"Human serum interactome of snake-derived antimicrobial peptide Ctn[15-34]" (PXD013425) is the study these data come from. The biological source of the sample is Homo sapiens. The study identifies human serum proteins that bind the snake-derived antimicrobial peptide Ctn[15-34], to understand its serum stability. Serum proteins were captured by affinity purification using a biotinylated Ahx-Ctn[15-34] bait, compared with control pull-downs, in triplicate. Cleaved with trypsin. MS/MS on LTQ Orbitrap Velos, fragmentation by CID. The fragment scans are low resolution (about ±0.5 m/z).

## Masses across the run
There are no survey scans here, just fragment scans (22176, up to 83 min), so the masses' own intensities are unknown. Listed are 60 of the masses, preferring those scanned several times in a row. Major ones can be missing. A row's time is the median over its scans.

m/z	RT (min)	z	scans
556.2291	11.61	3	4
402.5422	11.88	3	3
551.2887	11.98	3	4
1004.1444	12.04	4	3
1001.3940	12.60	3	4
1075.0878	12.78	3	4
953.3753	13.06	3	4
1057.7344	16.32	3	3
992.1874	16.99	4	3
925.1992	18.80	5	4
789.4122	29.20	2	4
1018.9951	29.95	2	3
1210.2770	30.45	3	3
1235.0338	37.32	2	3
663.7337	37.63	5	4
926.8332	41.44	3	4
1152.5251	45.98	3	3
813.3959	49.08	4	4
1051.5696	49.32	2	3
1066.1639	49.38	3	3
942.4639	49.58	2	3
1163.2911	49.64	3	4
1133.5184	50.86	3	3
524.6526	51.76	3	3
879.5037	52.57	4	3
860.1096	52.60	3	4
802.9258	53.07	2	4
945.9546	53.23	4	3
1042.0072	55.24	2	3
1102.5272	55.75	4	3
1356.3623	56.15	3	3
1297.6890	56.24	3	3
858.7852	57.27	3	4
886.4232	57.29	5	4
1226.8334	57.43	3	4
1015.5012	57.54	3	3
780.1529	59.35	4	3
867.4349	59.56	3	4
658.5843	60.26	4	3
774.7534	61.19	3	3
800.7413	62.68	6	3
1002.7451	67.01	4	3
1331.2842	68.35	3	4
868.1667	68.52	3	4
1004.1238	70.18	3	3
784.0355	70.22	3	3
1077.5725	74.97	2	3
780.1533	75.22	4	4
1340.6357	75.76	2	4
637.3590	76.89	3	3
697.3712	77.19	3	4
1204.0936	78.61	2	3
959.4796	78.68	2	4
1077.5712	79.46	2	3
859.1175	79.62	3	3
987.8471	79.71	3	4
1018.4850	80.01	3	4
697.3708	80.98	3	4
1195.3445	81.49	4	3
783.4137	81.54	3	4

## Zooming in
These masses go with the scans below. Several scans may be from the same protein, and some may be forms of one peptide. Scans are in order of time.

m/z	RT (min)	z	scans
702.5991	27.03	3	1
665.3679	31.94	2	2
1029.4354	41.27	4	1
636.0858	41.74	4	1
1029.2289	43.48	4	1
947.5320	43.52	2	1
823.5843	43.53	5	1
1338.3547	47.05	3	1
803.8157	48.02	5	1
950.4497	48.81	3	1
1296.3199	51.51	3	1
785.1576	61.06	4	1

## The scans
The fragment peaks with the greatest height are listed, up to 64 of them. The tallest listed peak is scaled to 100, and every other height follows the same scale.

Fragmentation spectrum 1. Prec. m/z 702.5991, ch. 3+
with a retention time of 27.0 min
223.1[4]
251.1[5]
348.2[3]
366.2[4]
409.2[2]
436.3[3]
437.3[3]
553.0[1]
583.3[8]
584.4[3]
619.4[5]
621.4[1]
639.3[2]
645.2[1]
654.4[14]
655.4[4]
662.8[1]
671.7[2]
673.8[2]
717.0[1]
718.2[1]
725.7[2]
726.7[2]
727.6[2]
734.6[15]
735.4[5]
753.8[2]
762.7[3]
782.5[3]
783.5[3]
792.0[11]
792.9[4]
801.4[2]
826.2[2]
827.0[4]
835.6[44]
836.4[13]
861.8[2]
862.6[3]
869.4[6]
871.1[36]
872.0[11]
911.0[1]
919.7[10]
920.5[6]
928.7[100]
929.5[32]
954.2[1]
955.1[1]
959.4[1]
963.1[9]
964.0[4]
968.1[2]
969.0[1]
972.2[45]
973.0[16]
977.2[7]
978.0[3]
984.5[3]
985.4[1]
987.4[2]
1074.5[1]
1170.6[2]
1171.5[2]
Fragment annotation: 436.3 (y3); 583.3 (y4); 654.4 (y5); 782.5 (y6); 869.4 (y7); 984.5 (y8); 1170.6 (y10); 734.6 (y12^2+); 792.0 (y13^2+); 835.6 (y14^2+); 871.1 (y15^2+); 928.7 (y16^2+); 972.2 (y17^2+); 251.1 (b2); 366.2 (b3); 437.3 (b4); 639.3 (b6); 919.7 (y16-18^2+); 963.1 (y17-18^2+); 348.2 (b3-18); 223.1 (a2); 584.4 (y4 isotope); 655.4 (y5 isotope); 985.4 (y8 isotope); 1171.5 (y10 isotope)
ID: YSDASDC(cam)HGEDSQAFC(cam)EK 99%

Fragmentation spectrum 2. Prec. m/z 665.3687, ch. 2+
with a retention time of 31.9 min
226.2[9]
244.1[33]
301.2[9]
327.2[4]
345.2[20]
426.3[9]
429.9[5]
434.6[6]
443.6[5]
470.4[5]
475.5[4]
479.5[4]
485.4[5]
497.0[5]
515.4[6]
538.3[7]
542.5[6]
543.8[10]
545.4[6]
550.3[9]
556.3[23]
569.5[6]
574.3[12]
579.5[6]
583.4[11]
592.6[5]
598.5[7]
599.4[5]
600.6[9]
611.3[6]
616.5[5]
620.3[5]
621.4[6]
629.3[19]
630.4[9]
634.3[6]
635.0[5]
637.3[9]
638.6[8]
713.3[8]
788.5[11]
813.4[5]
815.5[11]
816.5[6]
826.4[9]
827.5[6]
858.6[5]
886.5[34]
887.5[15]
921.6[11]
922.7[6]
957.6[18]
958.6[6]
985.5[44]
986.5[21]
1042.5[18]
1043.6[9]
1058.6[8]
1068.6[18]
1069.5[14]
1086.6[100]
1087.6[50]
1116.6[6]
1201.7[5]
Fragment annotation: 244.1 (y2); 345.2 (y3); 515.4 (y5); 788.5 (y7); 887.5 (y8); 1116.6 (y10); 629.3 (b6); 815.5 (b7); 886.5 (b8); 985.5 (b9); 1086.6 (b10); 543.8 (b10^2+); 226.2 (y2-18); 327.2 (y3-18); 611.3 (b6-18); 1068.6 (b10-18); 858.6 (a8); 1058.6 (a10); 426.3 (y4-18 or b4-17); 630.4 (b6 isotope); 816.5 (b7 isotope); 986.5 (b9 isotope); 1087.6 (b10 isotope)
ID: GRQTVSWAVTPK 99%

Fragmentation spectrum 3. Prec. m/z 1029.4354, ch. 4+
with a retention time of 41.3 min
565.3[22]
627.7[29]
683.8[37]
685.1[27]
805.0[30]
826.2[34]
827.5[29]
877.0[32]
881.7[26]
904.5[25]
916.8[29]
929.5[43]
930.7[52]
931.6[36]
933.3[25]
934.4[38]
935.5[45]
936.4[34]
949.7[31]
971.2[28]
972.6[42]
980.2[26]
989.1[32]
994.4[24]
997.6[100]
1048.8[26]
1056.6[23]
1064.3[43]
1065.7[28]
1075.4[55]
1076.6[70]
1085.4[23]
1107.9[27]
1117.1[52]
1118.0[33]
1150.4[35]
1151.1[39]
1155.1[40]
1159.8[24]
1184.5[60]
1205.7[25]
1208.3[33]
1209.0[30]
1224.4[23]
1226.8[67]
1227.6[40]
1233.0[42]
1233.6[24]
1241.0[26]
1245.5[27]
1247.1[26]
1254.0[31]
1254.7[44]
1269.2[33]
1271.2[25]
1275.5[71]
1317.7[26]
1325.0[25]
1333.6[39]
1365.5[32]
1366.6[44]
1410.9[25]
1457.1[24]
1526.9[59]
Fragment annotation: 972.6 (y7); 805.0 (y13^2+); 877.0 (y15^2+); 1233.0 (y20^2+); 1117.1 (y28^3+); 1184.5 (y30^3+); 1275.5 (y33^3+); 565.3 (b5); 1064.3 (b9); 1365.5 (b12); 980.2 (b17^2+); 1254.0 (b22^2+); 916.8 (b24^3+); 1048.8 (b28^3+); 1151.1 (b30^3+)
ID: KYSDASDC(cam)HGEDSQAFC(cam)EKFSGQLNSHGC(cam)FYQQVK 90%

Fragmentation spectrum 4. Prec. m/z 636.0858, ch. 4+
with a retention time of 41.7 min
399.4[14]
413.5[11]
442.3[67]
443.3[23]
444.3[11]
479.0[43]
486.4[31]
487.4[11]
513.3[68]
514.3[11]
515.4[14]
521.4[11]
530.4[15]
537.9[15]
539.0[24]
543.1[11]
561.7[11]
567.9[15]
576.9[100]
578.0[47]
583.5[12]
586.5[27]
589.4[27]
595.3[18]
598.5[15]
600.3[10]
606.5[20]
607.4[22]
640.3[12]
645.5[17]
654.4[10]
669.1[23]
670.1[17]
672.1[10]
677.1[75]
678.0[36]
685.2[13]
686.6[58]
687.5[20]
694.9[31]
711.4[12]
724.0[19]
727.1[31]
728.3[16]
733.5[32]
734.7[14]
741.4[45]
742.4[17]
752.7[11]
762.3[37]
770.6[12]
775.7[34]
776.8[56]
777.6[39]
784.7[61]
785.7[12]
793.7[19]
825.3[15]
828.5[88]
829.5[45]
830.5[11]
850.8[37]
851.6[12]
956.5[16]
Fragment annotation: 442.3 (y4); 513.3 (y5); 741.4 (y7); 828.5 (y8); 956.5 (y9); 479.0 (y9^2+); 576.9 (y11^2+); 677.1 (y13^2+); 733.5 (y14^2+); 776.8 (y15^2+); 850.8 (y16^2+); 762.3 (y21^3+); 539.0 (b9^2+); 793.7 (b14^2+); 825.3 (b7-17); 443.3 (y4 isotope); 514.3 (y5 isotope); 742.4 (y7 isotope); 829.5 (y8 isotope)
ID: QEDM(ox)KGHFSISIPVKSDIAPVAR 99%

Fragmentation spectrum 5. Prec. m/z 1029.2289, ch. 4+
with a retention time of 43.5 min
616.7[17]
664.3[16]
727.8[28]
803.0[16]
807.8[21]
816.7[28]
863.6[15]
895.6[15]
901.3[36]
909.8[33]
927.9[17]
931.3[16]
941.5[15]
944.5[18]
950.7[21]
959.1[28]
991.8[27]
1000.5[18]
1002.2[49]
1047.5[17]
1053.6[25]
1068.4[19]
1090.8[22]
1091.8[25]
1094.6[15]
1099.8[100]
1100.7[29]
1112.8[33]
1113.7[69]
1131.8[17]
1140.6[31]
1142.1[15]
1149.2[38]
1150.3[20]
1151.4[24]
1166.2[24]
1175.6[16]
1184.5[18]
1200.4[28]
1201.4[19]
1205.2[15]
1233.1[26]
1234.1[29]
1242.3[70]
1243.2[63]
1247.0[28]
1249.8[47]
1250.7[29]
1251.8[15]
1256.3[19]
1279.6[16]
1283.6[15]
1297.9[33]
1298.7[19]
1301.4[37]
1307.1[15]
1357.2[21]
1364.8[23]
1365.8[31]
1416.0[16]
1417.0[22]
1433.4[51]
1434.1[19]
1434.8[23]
Fragment annotation: 664.3 (y6); 1112.8 (y10); 1249.8 (y11); 991.8 (y17^2+); 1099.8 (y19^2+); 1149.2 (y20^2+); 1242.3 (y21^2+); 1416.0 (y24^2+); 1113.7 (y28^3+); 863.6 (b7); 1283.6 (b10); 959.1 (b15^2+); 1131.8 (b18^2+); 1200.4 (b19^2+); 1364.8 (b22^2+); 1433.4 (b23^2+); 1094.6 (y10-18); 1233.1 (b30^3+ or y21-18^2+); 1250.7 (y11 isotope)
ID: VNYKDRSPC(cam)YGYQWVSEEHEEAHHTAYLVFSPSK 99%

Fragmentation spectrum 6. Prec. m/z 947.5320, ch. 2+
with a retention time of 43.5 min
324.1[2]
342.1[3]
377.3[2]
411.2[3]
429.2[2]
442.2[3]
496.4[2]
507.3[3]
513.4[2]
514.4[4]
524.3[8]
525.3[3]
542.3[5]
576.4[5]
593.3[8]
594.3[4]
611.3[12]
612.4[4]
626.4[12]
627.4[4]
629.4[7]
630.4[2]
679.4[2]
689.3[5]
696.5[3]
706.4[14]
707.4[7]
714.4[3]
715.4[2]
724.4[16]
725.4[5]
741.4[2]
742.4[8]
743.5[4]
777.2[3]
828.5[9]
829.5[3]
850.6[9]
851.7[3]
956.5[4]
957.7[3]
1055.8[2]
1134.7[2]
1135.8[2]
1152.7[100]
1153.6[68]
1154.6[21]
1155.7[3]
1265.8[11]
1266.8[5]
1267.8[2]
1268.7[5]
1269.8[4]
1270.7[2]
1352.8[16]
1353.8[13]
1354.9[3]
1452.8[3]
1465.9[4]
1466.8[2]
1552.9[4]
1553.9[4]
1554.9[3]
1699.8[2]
Relative to scan 4, the neutral mass is about 647.26 Da lighter. The peaks in common include that scan's y4, y5, y7, y8, y9, y15^2+ and y16^2+.
Fragment annotation: 442.2 (y4); 513.4 (y5); 626.4 (y6); 741.4 (y7); 828.5 (y8); 956.5 (y9); 1152.7 (y11); 1265.8 (y12); 1352.8 (y13); 1465.9 (y14); 1552.9 (y15); 777.2 (y15^2+); 850.6 (y16^2+); 342.1 (b3); 429.2 (b4); 542.3 (b5); 629.4 (b6); 742.4 (b7); 1268.7 (b12); 1452.8 (b14); 496.4 (y5-17); 1134.7 (y11-18); 324.1 (b3-18); 411.2 (b4-18); 524.3 (b5-18); 611.3 (b6-18); 514.4 (a5); 714.4 (a7); 724.4 (y7-17 or b7-18); 612.4 (b6-18 isotope); 627.4 (y6 isotope); 630.4 (b6 isotope); 743.5 (b7 isotope); 829.5 (y8 isotope); 1266.8 (y12 isotope); 1269.8 (b12 isotope); 1353.8 (y13 isotope); 1466.8 (y14 isotope); 1553.9 (y15 isotope)
ID: GHFSISIPVKSDIAPVAR 99%

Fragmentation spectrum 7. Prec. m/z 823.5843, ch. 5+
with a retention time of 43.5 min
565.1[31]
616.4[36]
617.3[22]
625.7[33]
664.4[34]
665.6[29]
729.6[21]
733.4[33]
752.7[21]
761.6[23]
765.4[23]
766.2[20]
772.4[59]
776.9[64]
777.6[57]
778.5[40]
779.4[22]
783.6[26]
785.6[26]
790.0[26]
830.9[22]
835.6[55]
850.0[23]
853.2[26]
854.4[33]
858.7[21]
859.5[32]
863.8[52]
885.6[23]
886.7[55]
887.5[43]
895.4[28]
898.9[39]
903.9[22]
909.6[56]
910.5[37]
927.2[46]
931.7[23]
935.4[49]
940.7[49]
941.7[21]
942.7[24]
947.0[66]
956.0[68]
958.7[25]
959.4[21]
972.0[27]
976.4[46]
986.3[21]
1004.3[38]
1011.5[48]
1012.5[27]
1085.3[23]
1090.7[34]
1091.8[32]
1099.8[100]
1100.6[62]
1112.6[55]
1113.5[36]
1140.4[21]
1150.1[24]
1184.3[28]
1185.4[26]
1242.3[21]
Same neutral mass as scan 5, at another charge and at about the same time. Shared peaks include that scan's y6, y10, y19^2+ and y21^2+.
Fragment annotation: 565.1 (y5); 664.4 (y6); 777.6 (y7); 940.7 (y8); 1011.5 (y9); 1112.6 (y10); 729.6 (y13^2+); 858.7 (y15^2+); 1099.8 (y19^2+); 1242.3 (y21^2+); 752.7 (b12^2+); 909.6 (b14^2+); 886.7 (b21^3+); 956.0 (b23^3+); 1184.3 (b29^3+); 941.7 (y8 isotope); 1012.5 (y9 isotope); 1113.5 (y10 isotope)
ID: VNYKDRSPC(cam)YGYQWVSEEHEEAHHTAYLVFSPSK 90%

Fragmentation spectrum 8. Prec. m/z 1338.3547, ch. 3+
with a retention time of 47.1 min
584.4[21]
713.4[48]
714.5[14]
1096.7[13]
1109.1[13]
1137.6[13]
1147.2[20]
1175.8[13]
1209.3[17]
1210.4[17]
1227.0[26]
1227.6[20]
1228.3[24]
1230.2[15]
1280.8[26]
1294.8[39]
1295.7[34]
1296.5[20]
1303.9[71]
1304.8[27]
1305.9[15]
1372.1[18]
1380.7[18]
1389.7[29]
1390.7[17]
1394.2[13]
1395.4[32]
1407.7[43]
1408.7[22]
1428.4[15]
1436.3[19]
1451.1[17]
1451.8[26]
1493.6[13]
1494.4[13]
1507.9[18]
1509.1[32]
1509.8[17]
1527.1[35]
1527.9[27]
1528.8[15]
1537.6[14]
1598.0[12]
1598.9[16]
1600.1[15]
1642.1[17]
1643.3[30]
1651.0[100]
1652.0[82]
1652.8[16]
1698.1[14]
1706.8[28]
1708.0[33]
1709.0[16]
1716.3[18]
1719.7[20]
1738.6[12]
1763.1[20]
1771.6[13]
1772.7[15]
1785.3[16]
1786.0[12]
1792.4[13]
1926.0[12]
Fragment annotation: 1227.0 (y12); 1527.1 (y14); 1598.0 (y15); 1926.0 (y18); 1303.9 (y24^2+); 1493.6 (y27^2+); 1651.0 (y30^2+); 1227.6 (y33^3+); 584.4 (b5); 713.4 (b6); 1407.7 (b12); 1394.2 (b24^2+); 1451.1 (b25^2+); 1785.3 (b32^2+); 1096.7 (y11-17); 1642.1 (y30-18^2+); 1763.1 (y32-18^2+); 1137.6 (a10 or y21-18^2+); 1294.8 (b11 or y24-18^2+); 1389.7 (b12-18 or y13); 714.5 (b6 isotope); 1408.7 (b12 isotope)
ID: SFVHLEPMSHELPC(cam)GHTQTVQAHYILNGGTLLGLKK 90%

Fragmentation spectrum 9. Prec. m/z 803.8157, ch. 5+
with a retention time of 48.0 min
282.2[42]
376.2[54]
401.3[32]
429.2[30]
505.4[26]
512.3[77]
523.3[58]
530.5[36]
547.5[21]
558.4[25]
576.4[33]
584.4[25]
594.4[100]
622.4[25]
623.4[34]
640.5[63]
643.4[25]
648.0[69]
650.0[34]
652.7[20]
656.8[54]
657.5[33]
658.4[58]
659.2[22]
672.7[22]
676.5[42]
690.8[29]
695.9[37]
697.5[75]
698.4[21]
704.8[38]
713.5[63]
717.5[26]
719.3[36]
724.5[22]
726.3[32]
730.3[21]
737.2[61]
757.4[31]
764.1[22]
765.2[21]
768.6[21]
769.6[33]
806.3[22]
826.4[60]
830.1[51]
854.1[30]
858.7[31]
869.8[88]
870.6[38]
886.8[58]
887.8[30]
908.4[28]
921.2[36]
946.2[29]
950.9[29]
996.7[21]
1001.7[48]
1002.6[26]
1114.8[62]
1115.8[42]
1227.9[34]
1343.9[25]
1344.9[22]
Fragment annotation: 558.4 (y5); 886.8 (y9); 1001.7 (y10); 1114.8 (y11); 1227.9 (y12); 643.4 (y18^3+); 950.9 (y26^3+); 584.4 (b5); 713.5 (b6); 648.0 (b11^2+); 704.8 (b12^2+); 806.3 (b21^3+); 887.8 (y9 isotope); 1002.6 (y10 isotope); 1115.8 (y11 isotope)
ID: SFVHLEPMSHELPC(cam)GHTQTVQAHYILN(deam)GGTLLGLKK isolated at M+1 85%; else none of these 15%

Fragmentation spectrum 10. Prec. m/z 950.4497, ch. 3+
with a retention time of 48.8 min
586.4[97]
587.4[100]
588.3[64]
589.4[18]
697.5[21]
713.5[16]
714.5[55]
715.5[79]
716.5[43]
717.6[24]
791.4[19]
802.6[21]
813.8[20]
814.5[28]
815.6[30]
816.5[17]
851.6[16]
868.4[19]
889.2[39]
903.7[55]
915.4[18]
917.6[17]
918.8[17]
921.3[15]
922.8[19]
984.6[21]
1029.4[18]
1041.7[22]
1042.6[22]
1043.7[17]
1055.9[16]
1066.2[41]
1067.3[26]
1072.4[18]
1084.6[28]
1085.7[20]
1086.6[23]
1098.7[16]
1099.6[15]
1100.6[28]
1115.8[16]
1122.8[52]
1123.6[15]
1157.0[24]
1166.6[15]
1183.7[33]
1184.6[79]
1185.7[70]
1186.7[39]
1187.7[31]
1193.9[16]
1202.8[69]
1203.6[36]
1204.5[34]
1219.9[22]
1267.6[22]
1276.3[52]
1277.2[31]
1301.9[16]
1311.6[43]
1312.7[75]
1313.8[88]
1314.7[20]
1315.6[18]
Fragment annotation: 791.4 (y7); 1100.6 (y10); 922.8 (y16^2+); 1066.2 (y19^2+); 1122.8 (y20^2+); 1202.8 (y21^2+); 1276.3 (y22^2+); 1219.9 (b22^2+); 1301.9 (b23^2+)
ID: NALFC(cam)LESAWKTAQEGDHGSHVYTK 90%

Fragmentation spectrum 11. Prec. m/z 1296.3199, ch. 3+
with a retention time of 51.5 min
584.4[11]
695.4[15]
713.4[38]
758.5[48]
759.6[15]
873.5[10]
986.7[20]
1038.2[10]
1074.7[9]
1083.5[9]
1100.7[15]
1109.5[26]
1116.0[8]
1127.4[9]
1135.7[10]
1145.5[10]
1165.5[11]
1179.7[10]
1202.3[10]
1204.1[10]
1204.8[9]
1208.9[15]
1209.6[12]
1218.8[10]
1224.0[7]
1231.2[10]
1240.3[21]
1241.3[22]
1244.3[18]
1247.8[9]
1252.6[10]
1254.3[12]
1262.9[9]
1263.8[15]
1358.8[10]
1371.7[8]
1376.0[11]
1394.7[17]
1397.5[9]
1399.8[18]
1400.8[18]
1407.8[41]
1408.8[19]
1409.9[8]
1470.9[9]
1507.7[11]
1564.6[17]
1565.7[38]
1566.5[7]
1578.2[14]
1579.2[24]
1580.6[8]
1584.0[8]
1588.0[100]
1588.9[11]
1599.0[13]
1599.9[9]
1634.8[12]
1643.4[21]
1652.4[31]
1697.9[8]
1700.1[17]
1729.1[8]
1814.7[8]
Relative to scan 8, this peptide measures about 126.10 Da lighter. The peaks in common include scan 8's b5, b6 and b12. Moved by the same mass, divided by the ion's charge: scan 8's y30^2+ to 1588.0 (y29^2+ here).
Fragment annotation: 758.5 (y8); 873.5 (y9); 986.7 (y10); 1262.9 (y12); 1399.8 (y13); 1470.9 (y14); 1599.0 (y15); 1697.9 (y16); 1083.5 (y20^2+); 1588.0 (y29^2+); 1652.4 (y30^2+); 584.4 (b5); 713.4 (b6); 1165.5 (b10); 1407.8 (b12); 1145.5 (b20^2+); 1394.7 (b24^2+); 1507.7 (b26^2+); 1565.7 (b27^2+); 1814.7 (b33^2+); 1074.7 (y20-18^2+); 1643.4 (y30-18^2+); 695.4 (b6-18); 759.6 (y8 isotope); 1400.8 (y13 isotope); 1408.8 (b12 isotope); 1599.9 (y15 isotope)
ID: SFVHLEPMSHELPC(cam)GHTQ(deam)TVQAHYILN(deam)GGTLLGLK 60%; else SFVHLEPMSHELPC(cam)GHTQTVQ(deam)AHYILN(deam)GGTLLGLK 20%; else none of these 20%
The peaks do not settle the modification site.

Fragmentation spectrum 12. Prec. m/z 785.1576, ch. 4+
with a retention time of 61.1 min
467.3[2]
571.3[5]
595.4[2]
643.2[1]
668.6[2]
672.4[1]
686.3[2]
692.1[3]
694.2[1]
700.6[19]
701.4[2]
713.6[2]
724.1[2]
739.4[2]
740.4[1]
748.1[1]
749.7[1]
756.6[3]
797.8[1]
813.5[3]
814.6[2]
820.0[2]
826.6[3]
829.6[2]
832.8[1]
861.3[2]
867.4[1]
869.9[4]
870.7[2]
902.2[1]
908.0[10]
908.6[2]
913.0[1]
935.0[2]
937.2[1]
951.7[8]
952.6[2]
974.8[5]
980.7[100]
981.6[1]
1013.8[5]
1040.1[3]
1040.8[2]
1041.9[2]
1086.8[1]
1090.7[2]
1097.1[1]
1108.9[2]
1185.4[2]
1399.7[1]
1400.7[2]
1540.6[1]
Fragment annotation: 571.3 (y5); 700.6 (y12^2+); 1040.1 (y18^2+); 739.4 (y19^3+); 826.6 (y21^3+); 908.0 (y23^3+); 951.7 (y24^3+); 980.7 (y25^3+); 1013.8 (y26^3+)
ID: VVSMDENFHPLNELIPLVYIQDPKGNR 99%

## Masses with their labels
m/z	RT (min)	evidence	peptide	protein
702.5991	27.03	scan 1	YSDASDC(cam)HGEDSQAFC(cam)EK	A2M
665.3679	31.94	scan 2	GRQTVSWAVTPK	A2M
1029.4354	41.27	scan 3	KYSDASDC(cam)HGEDSQAFC(cam)EKFSGQLNSHGC(cam)FYQQVK	A2M
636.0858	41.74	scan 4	QEDM(ox)KGHFSISIPVKSDIAPVAR	A2M
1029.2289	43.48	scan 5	VNYKDRSPC(cam)YGYQWVSEEHEEAHHTAYLVFSPSK	A2M
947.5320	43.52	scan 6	GHFSISIPVKSDIAPVAR	A2M
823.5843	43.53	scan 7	VNYKDRSPC(cam)YGYQWVSEEHEEAHHTAYLVFSPSK	A2M
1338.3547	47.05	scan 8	SFVHLEPMSHELPC(cam)GHTQTVQAHYILNGGTLLGLKK	A2M
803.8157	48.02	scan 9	SFVHLEPMSHELPC(cam)GHTQTVQAHYILN(deam)GGTLLGLKK isolated at M+1	A2M
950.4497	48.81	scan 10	NALFC(cam)LESAWKTAQEGDHGSHVYTK	A2M
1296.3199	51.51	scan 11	SFVHLEPMSHELPC(cam)GHTQ(deam)TVQAHYILN(deam)GGTLLGLK (uncertain)	A2M, if the peptide is right
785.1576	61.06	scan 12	VVSMDENFHPLNELIPLVYIQDPKGNR	A2M

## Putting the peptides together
- Scans 1, 2, 3, 4, 5, 6, 7, 8, 9, 10 and 12: 9 peptides of Alpha-2-macroglobulin (A2M, P01023). These scans cover residues 148-174, 271-305, 423-492, 517-539, 852-863 and 1123-1147 of its 1474 residues. Scan 11 may belong here too.